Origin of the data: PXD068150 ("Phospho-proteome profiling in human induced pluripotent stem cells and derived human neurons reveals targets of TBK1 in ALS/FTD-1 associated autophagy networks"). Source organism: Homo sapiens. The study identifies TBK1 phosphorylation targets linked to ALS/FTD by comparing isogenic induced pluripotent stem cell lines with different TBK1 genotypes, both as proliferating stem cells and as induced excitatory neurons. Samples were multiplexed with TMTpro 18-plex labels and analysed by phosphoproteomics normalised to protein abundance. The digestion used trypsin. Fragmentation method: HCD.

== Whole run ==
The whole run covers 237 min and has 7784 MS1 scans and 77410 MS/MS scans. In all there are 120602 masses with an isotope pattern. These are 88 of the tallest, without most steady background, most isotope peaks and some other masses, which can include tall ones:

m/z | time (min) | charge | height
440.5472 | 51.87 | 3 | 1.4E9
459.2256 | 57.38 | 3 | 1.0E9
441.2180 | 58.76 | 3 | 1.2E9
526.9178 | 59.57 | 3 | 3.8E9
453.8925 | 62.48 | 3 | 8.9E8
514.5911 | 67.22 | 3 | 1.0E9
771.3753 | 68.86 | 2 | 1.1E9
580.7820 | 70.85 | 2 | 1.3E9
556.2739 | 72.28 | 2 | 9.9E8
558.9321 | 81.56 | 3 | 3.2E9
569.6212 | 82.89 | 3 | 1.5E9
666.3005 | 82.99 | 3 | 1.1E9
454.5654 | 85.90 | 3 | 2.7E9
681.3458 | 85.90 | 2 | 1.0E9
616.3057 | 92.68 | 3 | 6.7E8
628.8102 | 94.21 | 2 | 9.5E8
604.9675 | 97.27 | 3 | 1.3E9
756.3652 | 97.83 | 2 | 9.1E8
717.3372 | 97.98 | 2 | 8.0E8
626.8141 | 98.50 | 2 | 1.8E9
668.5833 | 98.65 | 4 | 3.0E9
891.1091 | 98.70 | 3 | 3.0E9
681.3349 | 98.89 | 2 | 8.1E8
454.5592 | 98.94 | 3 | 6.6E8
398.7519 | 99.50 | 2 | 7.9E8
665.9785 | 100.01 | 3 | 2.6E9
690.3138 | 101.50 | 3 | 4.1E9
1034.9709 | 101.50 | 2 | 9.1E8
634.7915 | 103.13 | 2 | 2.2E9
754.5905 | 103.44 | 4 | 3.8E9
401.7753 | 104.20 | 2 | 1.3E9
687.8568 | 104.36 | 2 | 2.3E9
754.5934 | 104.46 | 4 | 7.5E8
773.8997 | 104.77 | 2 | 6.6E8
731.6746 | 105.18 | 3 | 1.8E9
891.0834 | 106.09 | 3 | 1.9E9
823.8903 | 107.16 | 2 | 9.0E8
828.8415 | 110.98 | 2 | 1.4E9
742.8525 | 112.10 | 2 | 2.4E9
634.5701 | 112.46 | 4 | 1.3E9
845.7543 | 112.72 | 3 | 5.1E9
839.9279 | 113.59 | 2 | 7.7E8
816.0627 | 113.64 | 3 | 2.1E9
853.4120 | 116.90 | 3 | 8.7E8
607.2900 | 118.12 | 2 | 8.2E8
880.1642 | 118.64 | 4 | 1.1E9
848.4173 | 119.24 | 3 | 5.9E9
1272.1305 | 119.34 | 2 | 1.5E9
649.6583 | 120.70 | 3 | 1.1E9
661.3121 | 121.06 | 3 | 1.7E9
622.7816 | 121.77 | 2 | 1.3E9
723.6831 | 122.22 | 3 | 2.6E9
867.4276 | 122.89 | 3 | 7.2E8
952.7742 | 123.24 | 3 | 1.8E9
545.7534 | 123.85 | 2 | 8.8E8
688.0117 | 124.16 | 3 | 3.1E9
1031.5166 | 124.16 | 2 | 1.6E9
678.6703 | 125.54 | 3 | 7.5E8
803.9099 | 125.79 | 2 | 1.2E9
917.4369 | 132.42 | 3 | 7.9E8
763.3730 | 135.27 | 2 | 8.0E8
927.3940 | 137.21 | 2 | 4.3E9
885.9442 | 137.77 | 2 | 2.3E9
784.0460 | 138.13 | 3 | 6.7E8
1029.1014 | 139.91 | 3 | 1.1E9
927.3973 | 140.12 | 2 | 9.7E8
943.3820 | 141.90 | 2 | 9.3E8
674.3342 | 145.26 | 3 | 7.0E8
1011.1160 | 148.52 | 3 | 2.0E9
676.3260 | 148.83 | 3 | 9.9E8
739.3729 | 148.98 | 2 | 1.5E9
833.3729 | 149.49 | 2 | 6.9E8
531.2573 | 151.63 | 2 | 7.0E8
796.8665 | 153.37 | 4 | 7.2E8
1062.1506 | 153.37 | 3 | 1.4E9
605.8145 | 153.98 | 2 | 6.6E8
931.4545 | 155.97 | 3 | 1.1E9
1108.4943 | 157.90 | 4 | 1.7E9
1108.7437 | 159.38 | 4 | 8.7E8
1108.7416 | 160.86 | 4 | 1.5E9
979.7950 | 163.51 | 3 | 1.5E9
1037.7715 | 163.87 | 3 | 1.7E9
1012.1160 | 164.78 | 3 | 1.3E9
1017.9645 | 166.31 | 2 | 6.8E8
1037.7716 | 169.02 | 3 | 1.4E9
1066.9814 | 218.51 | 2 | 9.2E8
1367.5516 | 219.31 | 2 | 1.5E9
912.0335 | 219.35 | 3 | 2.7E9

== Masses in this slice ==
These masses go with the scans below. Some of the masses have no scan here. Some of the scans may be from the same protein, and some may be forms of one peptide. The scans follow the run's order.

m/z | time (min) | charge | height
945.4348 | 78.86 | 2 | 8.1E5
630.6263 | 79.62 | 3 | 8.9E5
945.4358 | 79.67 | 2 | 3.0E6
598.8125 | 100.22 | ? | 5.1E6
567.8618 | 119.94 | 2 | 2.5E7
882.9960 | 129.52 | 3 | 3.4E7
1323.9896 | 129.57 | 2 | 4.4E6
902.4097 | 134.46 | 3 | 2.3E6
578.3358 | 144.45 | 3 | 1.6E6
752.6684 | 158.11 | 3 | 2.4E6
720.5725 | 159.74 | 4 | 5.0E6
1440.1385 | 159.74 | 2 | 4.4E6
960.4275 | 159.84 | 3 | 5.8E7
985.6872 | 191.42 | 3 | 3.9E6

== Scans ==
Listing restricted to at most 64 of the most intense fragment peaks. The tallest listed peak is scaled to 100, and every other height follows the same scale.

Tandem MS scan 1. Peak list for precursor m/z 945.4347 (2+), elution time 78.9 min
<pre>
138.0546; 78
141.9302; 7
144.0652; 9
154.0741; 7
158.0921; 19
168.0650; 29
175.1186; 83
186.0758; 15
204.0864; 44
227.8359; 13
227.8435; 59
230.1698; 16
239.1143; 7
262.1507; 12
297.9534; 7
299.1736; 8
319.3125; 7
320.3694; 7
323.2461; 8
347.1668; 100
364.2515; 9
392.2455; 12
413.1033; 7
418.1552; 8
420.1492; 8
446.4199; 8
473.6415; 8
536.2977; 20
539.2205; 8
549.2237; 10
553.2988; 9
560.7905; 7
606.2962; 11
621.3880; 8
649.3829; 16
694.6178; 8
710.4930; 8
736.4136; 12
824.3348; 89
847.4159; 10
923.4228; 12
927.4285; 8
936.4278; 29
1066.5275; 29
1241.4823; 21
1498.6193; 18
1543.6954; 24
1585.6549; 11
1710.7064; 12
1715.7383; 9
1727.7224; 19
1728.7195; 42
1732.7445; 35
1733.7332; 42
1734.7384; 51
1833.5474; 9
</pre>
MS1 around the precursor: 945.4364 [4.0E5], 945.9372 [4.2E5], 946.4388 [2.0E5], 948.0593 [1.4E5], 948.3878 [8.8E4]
Peaks accounted for:
175.1186 → y1 +R
347.1668 → y3 +GD
549.2237 → y5 +SD
824.3348 → y8 +SST
1241.4823 → y12
1498.6193 → y15 +SGI
392.2455 → b1 +[TMTpro]-S
536.2977 → b3 +SG
649.3829 → b4 +I
736.4136 → b5 +S
1066.5275 → b8 +SQN[Deamidated]
1543.6954 → b13
1715.7383 → b15 +GD
158.0921 → y1-NH3
364.2515 → a1
621.3880 → a4
936.4278 → p-H2O^2
418.1552 → int(SSQN[Deamidated])
Top candidate: [TMTpro]-SSGISSQN[Deamidated]SSTSDGDR
Chance of being right: 98%

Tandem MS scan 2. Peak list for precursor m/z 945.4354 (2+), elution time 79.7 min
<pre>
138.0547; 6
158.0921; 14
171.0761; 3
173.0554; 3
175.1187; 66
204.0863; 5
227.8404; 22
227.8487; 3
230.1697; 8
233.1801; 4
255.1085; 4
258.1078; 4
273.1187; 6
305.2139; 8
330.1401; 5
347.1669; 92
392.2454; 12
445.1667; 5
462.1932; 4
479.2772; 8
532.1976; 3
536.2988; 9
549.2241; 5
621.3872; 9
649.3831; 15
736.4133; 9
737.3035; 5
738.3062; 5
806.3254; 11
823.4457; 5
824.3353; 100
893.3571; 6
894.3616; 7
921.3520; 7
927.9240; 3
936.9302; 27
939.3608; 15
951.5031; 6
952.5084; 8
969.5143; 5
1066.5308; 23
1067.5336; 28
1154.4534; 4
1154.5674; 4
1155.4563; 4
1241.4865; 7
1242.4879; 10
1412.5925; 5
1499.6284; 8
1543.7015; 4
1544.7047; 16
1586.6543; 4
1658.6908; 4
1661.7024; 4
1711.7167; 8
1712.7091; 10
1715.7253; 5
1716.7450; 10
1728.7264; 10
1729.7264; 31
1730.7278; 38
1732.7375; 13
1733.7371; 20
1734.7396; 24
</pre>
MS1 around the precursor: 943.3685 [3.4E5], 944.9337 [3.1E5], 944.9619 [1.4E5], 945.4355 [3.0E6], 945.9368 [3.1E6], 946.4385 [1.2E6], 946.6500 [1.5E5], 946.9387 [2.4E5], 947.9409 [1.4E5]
The same precursor as scan 1. Recurring here: scan 1's b5, b8, b13, y1, y3, y5, y8 and y12.
Peaks accounted for:
175.1187 → y1 +R
347.1669 → y3 +GD
462.1932 → y4 +D
549.2241 → y5 +S
737.3035 → y7 +ST
824.3353 → y8 +S
939.3608 → y9 +N[Deamidated]
1154.4534 → y11 +SQ
1241.4865 → y12 +S
392.2454 → b1 +[TMTpro]-S
479.2772 → b2 +S
536.2988 → b3 +G
649.3831 → b4 +I
736.4133 → b5 +S
823.4457 → b6 +S
951.5031 → b7 +Q
1066.5308 → b8 +N[Deamidated]
1543.7015 → b13
158.0921 → y1-NH3
273.1187 → y2-NH3
330.1401 → y3-NH3
445.1667 → y4-NH3
532.1976 → y5-NH3
806.3254 → y8-H2O
921.3520 → y9-H2O
621.3872 → a4
173.0554 → int(DG)
305.2139 → tag ion
1067.5336 → b8 iso1
1155.4563 → y11 iso1
Top candidate: [TMTpro]-SSGISSQN[Deamidated]SSTSDGDR
Chance of being right: 99%

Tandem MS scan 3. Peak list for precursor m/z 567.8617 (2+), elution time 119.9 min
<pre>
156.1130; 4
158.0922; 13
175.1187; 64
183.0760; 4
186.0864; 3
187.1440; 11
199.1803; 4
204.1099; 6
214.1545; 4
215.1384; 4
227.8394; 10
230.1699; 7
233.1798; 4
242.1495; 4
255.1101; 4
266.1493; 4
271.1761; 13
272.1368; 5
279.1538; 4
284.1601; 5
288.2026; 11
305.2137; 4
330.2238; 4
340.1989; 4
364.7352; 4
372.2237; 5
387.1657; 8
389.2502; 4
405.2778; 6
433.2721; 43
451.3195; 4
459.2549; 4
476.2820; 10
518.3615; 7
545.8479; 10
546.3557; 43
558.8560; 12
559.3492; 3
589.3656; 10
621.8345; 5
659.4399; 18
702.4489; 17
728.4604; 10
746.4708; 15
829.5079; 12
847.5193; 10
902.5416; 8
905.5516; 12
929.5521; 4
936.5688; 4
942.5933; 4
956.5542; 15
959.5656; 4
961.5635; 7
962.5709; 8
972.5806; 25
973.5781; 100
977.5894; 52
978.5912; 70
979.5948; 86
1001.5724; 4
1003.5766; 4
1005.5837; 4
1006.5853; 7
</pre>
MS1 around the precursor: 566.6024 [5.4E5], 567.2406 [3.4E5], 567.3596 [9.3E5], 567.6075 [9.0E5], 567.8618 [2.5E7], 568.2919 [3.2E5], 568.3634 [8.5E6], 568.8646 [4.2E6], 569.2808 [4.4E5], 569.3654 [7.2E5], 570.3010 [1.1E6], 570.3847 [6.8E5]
Peaks accounted for:
175.1187 → y1 +R
288.2026 → y2 +I
389.2502 → y3 +T
476.2820 → y4 +S
589.3656 → y5 +I
702.4489 → y6 +I
433.2721 → b1 +[TMTpro]-Q
546.3557 → b2 +I
659.4399 → b3 +I
746.4708 → b4 +S
847.5193 → b5 +T
158.0922 → y1-NH3
271.1761 → y2-NH3
372.2237 → y3-NH3
459.2549 → y4-NH3
728.4604 → b4-H2O
829.5079 → b5-H2O
942.5933 → b6-H2O
405.2778 → a1
518.3615 → a2
558.8560 → p-H2O^2
559.3492 → p-NH3^2
305.2137 → tag ion
Top candidate: [TMTpro]-QIISTIR
Chance of being right: 99%

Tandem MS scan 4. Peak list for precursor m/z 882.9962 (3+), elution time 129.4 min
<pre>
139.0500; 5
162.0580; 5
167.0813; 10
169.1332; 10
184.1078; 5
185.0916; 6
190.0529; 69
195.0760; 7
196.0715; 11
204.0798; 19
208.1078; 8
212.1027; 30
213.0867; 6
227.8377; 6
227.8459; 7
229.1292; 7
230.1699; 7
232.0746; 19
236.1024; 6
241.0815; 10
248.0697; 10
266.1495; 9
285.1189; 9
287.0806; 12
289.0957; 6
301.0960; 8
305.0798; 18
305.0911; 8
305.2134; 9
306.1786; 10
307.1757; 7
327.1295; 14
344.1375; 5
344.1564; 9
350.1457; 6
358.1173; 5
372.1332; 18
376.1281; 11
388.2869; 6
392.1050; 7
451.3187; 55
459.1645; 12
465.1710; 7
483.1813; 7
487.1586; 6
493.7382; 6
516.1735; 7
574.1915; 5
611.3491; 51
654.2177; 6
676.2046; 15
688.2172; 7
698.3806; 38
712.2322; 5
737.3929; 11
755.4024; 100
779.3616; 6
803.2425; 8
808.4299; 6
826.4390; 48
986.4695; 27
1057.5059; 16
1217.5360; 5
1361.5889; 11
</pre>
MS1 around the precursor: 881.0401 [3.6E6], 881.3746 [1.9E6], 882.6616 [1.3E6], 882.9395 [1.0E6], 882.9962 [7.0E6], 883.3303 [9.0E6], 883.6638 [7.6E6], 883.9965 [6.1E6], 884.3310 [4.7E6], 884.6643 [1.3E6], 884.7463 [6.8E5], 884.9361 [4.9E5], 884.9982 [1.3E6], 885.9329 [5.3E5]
Peaks accounted for:
451.3187 → y1 +K[TMTpro]
611.3491 → y2 +C[Carbamidomethyl]
306.1786 → y2^2
698.3806 → y3 +S
755.4024 → y4 +G
826.4390 → y5 +A
986.4695 → y6 +C[Carbamidomethyl]
493.7382 → y6^2
1057.5059 → y7 +A
1217.5360 → y8 +C[Carbamidomethyl]
1361.5889 → y10 +GS
779.3616 → y12^2 +PV
190.0529 → b1 +[Acetyl]-M[Oxidation]
305.0798 → b2 +D
516.1735 → b4 +PN
676.2046 → b5 +C[Carbamidomethyl]
737.3929 → y4-H2O
808.4299 → y5-H2O
241.0815 → b2-CH4SO
162.0580 → a1
184.1078 → int(PN-CO)
185.0916 → int(DP-CO)
204.0798 → int(C[Carbamidomethyl]A-CO)
212.1027 → int(PN)
213.0867 → int(DP)
232.0746 → int(C[Carbamidomethyl]A)
248.0697 → int(C[Carbamidomethyl]S)
287.0806 → int(GSC[Carbamidomethyl]-H2O)
289.0957 → int(C[Carbamidomethyl]AG)
305.0911 → int(GSC[Carbamidomethyl])
327.1295 → int(DPN)
372.1332 → int(PNC[Carbamidomethyl])
376.1281 → int(GSC[Carbamidomethyl]A)
392.1050 → int(C[Carbamidomethyl]AC[Carbamidomethyl])
459.1645 → int(PNC[Carbamidomethyl]S)
487.1586 → int(DPNC[Carbamidomethyl])
305.2134 → tag ion
Top candidate: [Acetyl]-M[Oxidation]DPNC[Carbamidomethyl]SC[Carbamidomethyl]S[Phospho]PVGSC[Carbamidomethyl]AC[Carbamidomethyl]AGSC[Carbamidomethyl]K[TMTpro]
Chance of being right: 80%
Next best: [Acetyl]-M[Oxidation]DPNC[Carbamidomethyl]S[Phospho]C[Carbamidomethyl]SPVGSC[Carbamidomethyl]AC[Carbamidomethyl]AGSC[Carbamidomethyl]K[TMTpro] (confidence 20%)
Same sequence; the site is what is uncertain.

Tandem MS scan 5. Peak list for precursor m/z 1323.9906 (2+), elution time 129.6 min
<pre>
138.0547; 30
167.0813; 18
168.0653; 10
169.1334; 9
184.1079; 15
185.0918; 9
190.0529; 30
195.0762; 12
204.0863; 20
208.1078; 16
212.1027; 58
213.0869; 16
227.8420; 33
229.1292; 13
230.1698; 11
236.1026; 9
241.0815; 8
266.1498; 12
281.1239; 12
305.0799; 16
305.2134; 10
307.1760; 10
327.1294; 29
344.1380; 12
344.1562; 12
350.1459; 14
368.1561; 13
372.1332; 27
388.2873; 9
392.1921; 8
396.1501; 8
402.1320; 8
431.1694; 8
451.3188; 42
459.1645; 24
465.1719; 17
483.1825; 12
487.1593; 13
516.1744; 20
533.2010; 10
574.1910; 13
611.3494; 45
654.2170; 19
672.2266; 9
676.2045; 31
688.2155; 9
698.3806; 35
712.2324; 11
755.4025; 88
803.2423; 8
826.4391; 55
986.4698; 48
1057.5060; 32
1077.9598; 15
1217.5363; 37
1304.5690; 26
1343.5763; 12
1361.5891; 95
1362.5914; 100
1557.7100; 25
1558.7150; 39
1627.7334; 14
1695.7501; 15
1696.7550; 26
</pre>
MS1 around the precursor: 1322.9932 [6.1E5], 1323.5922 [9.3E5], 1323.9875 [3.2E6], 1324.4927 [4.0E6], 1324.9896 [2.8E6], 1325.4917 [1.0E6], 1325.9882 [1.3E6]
Peaks accounted for:
451.3188 → y1 +K[TMTpro]
611.3494 → y2 +C[Carbamidomethyl]
698.3806 → y3 +S
755.4025 → y4 +G
826.4391 → y5 +A
986.4698 → y6 +C[Carbamidomethyl]
1057.5060 → y7 +A
1217.5363 → y8 +C[Carbamidomethyl]
1304.5690 → y9 +S
1361.5891 → y10 +G
1557.7100 → y12 +PV
190.0529 → b1 +[Acetyl]-M[Oxidation]
305.0799 → b2 +D
402.1320 → b3 +P
516.1744 → b4 +N
676.2045 → b5 +C[Carbamidomethyl]
1343.5763 → y10-H2O
241.0815 → b2-CH4SO
184.1079 → int(PN-CO)
185.0918 → int(DP-CO)
212.1027 → int(PN)
213.0869 → int(DP)
327.1294 → int(DPN)
372.1332 → int(PNC[Carbamidomethyl])
459.1645 → int(PNC[Carbamidomethyl]S)
487.1593 → int(DPNC[Carbamidomethyl])
305.2134 → tag ion
1362.5914 → y10 iso1
1558.7150 → y12 iso1
Top candidate: [Acetyl]-M[Oxidation]DPNC[Carbamidomethyl]SC[Carbamidomethyl]S[Phospho]PVGSC[Carbamidomethyl]AC[Carbamidomethyl]AGSC[Carbamidomethyl]K[TMTpro]
Chance of being right: 80%
Next best: [Acetyl]-M[Oxidation]DPNC[Carbamidomethyl]S[Phospho]C[Carbamidomethyl]SPVGSC[Carbamidomethyl]AC[Carbamidomethyl]AGSC[Carbamidomethyl]K[TMTpro] (confidence 15%)
Same sequence; the site is what is uncertain.

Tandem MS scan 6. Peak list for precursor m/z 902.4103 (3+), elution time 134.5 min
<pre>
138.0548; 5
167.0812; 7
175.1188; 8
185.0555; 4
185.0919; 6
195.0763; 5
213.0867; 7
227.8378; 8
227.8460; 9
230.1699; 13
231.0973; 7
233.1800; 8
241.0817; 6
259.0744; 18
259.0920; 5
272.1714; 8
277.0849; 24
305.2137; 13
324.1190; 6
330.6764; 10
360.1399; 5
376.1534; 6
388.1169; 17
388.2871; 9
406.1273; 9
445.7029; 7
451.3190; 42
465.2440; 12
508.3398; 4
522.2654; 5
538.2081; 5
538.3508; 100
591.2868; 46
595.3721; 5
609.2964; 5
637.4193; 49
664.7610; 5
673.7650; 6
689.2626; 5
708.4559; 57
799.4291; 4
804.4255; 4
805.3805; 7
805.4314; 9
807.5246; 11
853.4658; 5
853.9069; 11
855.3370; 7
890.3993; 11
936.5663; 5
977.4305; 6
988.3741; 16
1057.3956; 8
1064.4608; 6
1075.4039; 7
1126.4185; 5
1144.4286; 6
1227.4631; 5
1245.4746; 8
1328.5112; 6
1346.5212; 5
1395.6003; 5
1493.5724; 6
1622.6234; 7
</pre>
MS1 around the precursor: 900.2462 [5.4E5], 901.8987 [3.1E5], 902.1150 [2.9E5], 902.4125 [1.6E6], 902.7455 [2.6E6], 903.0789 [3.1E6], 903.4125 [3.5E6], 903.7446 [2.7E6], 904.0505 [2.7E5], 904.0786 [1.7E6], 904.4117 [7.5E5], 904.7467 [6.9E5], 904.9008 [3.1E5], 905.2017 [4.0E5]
Peaks accounted for:
451.3190 → y1 +K[TMTpro]
538.3508 → y2 +S
637.4193 → y3 +V
708.4559 → y4 +A
807.5246 → y5 +V
936.5663 → y6 +E
465.2440 → b1 +[TMTpro]-C[Carbamidomethyl]
522.2654 → b2 +G
689.2626 → b3 +S[Phospho]
988.3741 → b6 +PSD
1075.4039 → b7 +S
1493.5724 → b11
1622.6234 → b12 +E
591.2868 → b3-H3PO4
855.3370 → b5-H2O
890.3993 → b6-H3PO4
977.4305 → b7-H3PO4
1057.3956 → b7-H2O
1064.4608 → b8-H3PO4
1144.4286 → b8-H2O
1245.4746 → b9-H2O
1346.5212 → b10-H2O
1395.6003 → b11-H3PO4
167.0812 → int(PS-H2O)
185.0919 → int(PS)
213.0867 → int(TE-H2O)
231.0973 → int(TE)
241.0817 → int(EE-H2O)
259.0744 → int(EM[Oxidation]-H2O)
259.0920 → int(EE)
277.0849 → int(EM[Oxidation])
360.1399 → int(TEE)
376.1534 → int(M[Oxidation]EV)
388.1169 → int(EEM[Oxidation]-H2O)
406.1273 → int(EEM[Oxidation])
305.2137 → tag ion
Top candidate: [TMTpro]-C[Carbamidomethyl]GS[Phospho]PSDSSTTEEM[Oxidation]EVAVSK[TMTpro]
Chance of being right: 98%

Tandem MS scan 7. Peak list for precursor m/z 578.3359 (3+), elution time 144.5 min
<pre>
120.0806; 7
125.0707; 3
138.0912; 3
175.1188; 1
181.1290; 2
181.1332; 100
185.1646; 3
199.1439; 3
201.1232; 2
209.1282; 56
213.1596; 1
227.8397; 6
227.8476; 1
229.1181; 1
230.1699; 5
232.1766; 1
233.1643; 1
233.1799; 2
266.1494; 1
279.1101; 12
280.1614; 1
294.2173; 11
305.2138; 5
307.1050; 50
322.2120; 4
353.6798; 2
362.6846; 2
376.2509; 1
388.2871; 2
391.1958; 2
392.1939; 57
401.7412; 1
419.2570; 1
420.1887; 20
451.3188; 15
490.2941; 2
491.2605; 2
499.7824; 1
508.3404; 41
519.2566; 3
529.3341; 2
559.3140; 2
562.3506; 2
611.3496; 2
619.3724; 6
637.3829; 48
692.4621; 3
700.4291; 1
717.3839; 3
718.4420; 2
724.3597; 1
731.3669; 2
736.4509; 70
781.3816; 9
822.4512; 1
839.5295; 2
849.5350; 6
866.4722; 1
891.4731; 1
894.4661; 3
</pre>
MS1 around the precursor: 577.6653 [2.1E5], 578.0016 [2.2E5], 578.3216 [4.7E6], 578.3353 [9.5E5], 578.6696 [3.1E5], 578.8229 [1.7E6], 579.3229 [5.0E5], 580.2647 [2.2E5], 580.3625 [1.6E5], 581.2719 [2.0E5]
Peaks accounted for:
451.3188 → y1 +K[TMTpro]
692.4621 → y3 +LQ
839.5295 → y4 +F
376.2509 → b1 +[TMTpro]-A
490.2941 → b2 +N
724.3597 → b4 +SM[Oxidation]
781.3816 → b5 +G
894.4661 → b6 +L
562.3506 → y2-NH3
559.3140 → b3-H2O
717.3839 → b5-CH4SO
866.4722 → a6
120.0806 → F immonium
305.2138 → tag ion
Top candidate: [TMTpro]-ANSM[Oxidation]GLFLQK[TMTpro]
Chance of being right: 90%

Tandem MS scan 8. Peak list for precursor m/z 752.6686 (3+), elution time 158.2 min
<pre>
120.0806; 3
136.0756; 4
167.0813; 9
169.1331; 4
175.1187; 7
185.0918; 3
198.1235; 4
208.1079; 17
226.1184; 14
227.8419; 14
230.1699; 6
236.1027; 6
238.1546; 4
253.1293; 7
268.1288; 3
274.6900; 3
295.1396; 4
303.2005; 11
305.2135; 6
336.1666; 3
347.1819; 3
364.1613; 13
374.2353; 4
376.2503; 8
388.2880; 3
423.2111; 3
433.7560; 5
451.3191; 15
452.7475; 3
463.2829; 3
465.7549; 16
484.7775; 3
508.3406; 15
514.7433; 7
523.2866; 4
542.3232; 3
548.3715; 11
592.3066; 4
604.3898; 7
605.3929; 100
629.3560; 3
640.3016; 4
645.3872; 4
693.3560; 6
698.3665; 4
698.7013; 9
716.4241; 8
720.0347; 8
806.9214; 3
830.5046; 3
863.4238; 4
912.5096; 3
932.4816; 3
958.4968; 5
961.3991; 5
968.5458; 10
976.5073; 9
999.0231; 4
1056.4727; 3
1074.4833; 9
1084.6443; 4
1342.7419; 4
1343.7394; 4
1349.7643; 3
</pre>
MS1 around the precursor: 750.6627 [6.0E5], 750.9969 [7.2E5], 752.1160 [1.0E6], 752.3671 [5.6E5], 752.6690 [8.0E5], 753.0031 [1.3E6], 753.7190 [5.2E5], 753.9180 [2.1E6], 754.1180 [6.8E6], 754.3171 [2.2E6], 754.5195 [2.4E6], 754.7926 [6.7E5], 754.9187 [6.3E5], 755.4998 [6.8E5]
Peaks accounted for:
451.3191 → y1 +K[TMTpro]
508.3406 → y2 +G
605.3929 → y3 +P
303.2005 → y3^2
830.5046 → y5 +PQ
376.2503 → b1 +[TMTpro]-A
523.2866 → b2 +M[Oxidation]
716.4241 → y4-NH3
592.3066 → b3-H3PO4
693.3560 → b4-H3PO4
961.3991 → b6-H3PO4
1074.4833 → b7-H3PO4
305.2135 → tag ion
Top candidate: [TMTpro]-AM[Oxidation]S[Phospho]TTS[Phospho]ISS[Phospho]PQPGK[TMTpro]
Chance of being right: 45%
Next best: [TMTpro]-AM[Oxidation]S[Phospho]TT[Phospho]SISS[Phospho]PQPGK[TMTpro] (confidence 20%); [TMTpro]-AM[Oxidation]S[Phospho]TTS[Phospho]IS[Phospho]SPQPGK[TMTpro] (confidence 10%); [TMTpro]-AM[Oxidation]ST[Phospho]TS[Phospho]ISS[Phospho]PQPGK[TMTpro] (confidence 5%)
Same sequence; the site is what is uncertain.

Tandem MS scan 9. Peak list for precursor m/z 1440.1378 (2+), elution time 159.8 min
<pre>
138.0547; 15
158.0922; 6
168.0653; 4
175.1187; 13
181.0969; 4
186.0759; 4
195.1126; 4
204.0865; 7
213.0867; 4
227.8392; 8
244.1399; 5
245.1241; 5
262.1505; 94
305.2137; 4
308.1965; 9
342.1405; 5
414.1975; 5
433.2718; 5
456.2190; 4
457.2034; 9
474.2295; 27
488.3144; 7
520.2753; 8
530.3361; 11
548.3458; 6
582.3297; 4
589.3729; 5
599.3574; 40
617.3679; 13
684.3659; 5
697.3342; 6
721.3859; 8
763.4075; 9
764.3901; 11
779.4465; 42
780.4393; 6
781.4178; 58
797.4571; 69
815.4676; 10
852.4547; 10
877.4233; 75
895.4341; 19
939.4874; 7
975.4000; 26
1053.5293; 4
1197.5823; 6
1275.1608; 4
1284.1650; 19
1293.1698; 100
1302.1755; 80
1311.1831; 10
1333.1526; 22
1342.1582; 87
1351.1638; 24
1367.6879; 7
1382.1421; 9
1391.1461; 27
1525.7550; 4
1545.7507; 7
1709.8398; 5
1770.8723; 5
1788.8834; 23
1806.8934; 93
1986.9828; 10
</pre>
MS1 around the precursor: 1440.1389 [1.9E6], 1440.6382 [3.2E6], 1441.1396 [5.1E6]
Peaks accounted for:
175.1187 → y1 +R
262.1505 → y2 +S
474.2295 → y4 +PD
684.3659 → y6 +PI
781.4178 → y7 +P
852.4547 → y8 +A
939.4874 → y9 +S
1053.5293 → y10 +N
1197.5823 → y12 +GS
1367.6879 → y14 +GL
1525.7550 → y16 +SA
1709.8398 → y18 +PS
1806.8934 → y19 +P
158.0922 → y1-NH3
244.1399 → y2-H2O
245.1241 → y2-NH3
456.2190 → y4-H2O
457.2034 → y4-NH3
763.4075 → y7-H2O
764.3901 → y7-NH3
1788.8834 → y19-H2O
895.4341 → y19-NH3^2
1986.9828 → y21-H3PO4
530.3361 → b2-H3PO4
697.3342 → b3-H3PO4
975.4000 → b5-H3PO4
1391.1461 → p-H3PO4^2
195.1126 → int(PP)
213.0867 → int(PD)
308.1965 → int(PPI)
520.2753 → int(PPIPD)
305.2137 → tag ion
Top candidate: [TMTpro]-S[Phospho]RS[Phospho]PT[Phospho]PPSSAGLGSNSAPPIPDSR
Chance of being right: 75%
Next best: [TMTpro]-SRS[Phospho]PT[Phospho]PPS[Phospho]SAGLGSNSAPPIPDSR (confidence 15%)
Same sequence; the site is what is uncertain.

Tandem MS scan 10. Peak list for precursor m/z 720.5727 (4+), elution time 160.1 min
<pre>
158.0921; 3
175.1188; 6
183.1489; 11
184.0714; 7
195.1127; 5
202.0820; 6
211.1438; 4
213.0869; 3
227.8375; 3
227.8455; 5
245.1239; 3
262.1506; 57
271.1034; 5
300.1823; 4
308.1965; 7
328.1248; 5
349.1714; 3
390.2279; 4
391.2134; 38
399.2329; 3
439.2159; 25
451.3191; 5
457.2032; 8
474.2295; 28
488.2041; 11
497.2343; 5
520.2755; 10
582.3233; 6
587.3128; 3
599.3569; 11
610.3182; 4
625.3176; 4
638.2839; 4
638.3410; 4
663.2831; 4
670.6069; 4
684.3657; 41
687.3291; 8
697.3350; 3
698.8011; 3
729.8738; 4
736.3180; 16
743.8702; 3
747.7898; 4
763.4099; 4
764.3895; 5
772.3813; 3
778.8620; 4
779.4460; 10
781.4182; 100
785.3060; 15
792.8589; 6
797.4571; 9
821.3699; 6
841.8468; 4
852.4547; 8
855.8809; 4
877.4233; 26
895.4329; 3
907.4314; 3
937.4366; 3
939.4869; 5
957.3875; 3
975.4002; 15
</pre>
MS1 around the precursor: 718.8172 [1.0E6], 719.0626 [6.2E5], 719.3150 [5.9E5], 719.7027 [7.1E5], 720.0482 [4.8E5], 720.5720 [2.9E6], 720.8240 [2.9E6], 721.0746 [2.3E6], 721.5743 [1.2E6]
Peaks accounted for:
175.1188 → y1 +R
262.1506 → y2 +S
474.2295 → y4 +PD
587.3128 → y5 +I
684.3657 → y6 +P
781.4182 → y7 +P
391.2134 → y7^2
852.4547 → y8 +A
939.4869 → y9 +S
785.3060 → b11^2
841.8468 → b12^2 +L
158.0921 → y1-NH3
245.1239 → y2-NH3
457.2032 → y4-NH3
763.4099 → y7-H2O
764.3895 → y7-NH3
895.4329 → y19-NH3^2
697.3350 → b3-H3PO4
349.1714 → b3-H3PO4^2
975.4002 → b5-H3PO4
488.2041 → b5-H3PO4^2
747.7898 → b10-H2O^2
736.3180 → b11-H3PO4^2
792.8589 → b12-H3PO4^2
821.3699 → b13-H3PO4^2
183.1489 → int(PI-CO)
184.0714 → int(SN-H2O)
195.1127 → int(PP)
202.0820 → int(SN)
211.1438 → int(PI)
213.0869 → int(PD)
308.1965 → int(PPI)
497.2343 → int(PPSSAG)
520.2755 → int(PPIPD)
Top candidate: [TMTpro]-S[Phospho]RS[Phospho]PT[Phospho]PPSSAGLGSNSAPPIPDSR
Chance of being right: 80%
Next best: [TMTpro]-S[Phospho]RS[Phospho]PTPPSS[Phospho]AGLGSNSAPPIPDSR (confidence 10%); [TMTpro]-S[Phospho]RS[Phospho]PTPPS[Phospho]SAGLGSNSAPPIPDSR (confidence 5%)
Same sequence; the site is what is uncertain.

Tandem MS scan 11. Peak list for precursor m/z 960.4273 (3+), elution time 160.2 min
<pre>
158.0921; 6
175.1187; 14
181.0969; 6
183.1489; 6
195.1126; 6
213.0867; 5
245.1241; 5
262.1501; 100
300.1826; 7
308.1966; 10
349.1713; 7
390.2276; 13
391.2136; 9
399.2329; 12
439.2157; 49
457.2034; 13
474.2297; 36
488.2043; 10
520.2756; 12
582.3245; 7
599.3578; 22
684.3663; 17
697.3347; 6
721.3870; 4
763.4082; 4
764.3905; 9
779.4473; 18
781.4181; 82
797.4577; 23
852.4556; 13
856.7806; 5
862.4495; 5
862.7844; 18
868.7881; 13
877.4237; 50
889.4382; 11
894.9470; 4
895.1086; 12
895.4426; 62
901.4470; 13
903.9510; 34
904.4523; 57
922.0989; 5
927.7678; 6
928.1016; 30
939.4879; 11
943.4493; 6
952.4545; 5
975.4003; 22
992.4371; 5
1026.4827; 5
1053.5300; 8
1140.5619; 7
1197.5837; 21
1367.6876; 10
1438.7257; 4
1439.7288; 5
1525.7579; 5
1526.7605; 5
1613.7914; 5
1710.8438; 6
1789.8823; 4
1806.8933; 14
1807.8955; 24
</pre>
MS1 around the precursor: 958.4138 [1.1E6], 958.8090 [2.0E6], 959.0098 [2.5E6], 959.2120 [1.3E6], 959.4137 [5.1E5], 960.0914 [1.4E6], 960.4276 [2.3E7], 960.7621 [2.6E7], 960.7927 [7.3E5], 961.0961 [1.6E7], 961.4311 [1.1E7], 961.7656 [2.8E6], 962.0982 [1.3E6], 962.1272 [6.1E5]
Peaks accounted for:
175.1187 → y1 +R
262.1501 → y2 +S
474.2297 → y4 +PD
684.3663 → y6 +PI
781.4181 → y7 +P
391.2136 → y7^2
852.4556 → y8 +A
939.4879 → y9 +S
1053.5300 → y10 +N
1140.5619 → y11 +S
1197.5837 → y12 +G
1367.6876 → y14 +GL
1438.7257 → y15 +A
1525.7579 → y16 +S
1806.8933 → y19 +PPS
903.9510 → y19^2
158.0921 → y1-NH3
245.1241 → y2-NH3
457.2034 → y4-NH3
763.4082 → y7-H2O
764.3905 → y7-NH3
1789.8823 → y19-NH3
894.9470 → y19-H2O^2
895.4426 → y19-NH3^2
697.3347 → b3-H3PO4
349.1713 → b3-H3PO4^2
975.4003 → b5-H3PO4
488.2043 → b5-H3PO4^2
927.7678 → p-H3PO4^3
195.1126 → int(PP)
213.0867 → int(PD)
308.1966 → int(PPI)
520.2756 → int(PPIPD)
904.4523 → y19^2 iso1
1439.7288 → y15 iso1
1526.7605 → y16 iso1
1807.8955 → y19 iso1
Top candidate: [TMTpro]-S[Phospho]RS[Phospho]PT[Phospho]PPSSAGLGSNSAPPIPDSR
Chance of being right: 98%

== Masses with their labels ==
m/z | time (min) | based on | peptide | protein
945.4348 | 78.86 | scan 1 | [TMTpro]-SSGISSQN[Deamidated]SSTSDGDR | CDKN2AIP
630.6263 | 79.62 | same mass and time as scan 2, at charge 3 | [TMTpro]-SSGISSQN[Deamidated]SSTSDGDR | CDKN2AIP
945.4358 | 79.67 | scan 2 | [TMTpro]-SSGISSQN[Deamidated]SSTSDGDR | CDKN2AIP
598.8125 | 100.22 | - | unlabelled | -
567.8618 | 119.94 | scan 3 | [TMTpro]-QIISTIR | FDFT1
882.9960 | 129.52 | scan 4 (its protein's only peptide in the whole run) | [Acetyl]-M[Oxidation]DPNC[Carbamidomethyl]SC[Carbamidomethyl]S[Phospho]PVGSC[Carbamidomethyl]AC[Carbamidomethyl]AGSC[Carbamidomethyl]K[TMTpro] (site uncertain) | MT1X (rests on one peptide)
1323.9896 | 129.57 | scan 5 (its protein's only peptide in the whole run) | [Acetyl]-M[Oxidation]DPNC[Carbamidomethyl]SC[Carbamidomethyl]S[Phospho]PVGSC[Carbamidomethyl]AC[Carbamidomethyl]AGSC[Carbamidomethyl]K[TMTpro] (site uncertain) | MT1X (rests on one peptide)
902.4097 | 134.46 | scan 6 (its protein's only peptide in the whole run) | [TMTpro]-C[Carbamidomethyl]GS[Phospho]PSDSSTTEEM[Oxidation]EVAVSK[TMTpro] | AKT2 (rests on one peptide)
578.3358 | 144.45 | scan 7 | [TMTpro]-ANSM[Oxidation]GLFLQK[TMTpro] | FDFT1
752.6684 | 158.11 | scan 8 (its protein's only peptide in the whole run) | [TMTpro]-AM[Oxidation]S[Phospho]TTS[Phospho]ISS[Phospho]PQPGK[TMTpro] (only a guess) | DBNL, if the peptide is right (rests on one peptide)
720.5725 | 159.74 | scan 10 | [TMTpro]-S[Phospho]RS[Phospho]PT[Phospho]PPSSAGLGSNSAPPIPDSR (site uncertain) | CHERP
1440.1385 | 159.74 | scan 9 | [TMTpro]-S[Phospho]RS[Phospho]PT[Phospho]PPSSAGLGSNSAPPIPDSR (site uncertain) | CHERP
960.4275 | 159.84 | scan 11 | [TMTpro]-S[Phospho]RS[Phospho]PT[Phospho]PPSSAGLGSNSAPPIPDSR | CHERP
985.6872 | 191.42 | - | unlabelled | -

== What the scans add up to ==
- Scans 3 and 7: 2 peptides of Squalene synthase (FDFT1, P37268). These scans cover residues 204-213 and 361-367 of its 417 residues.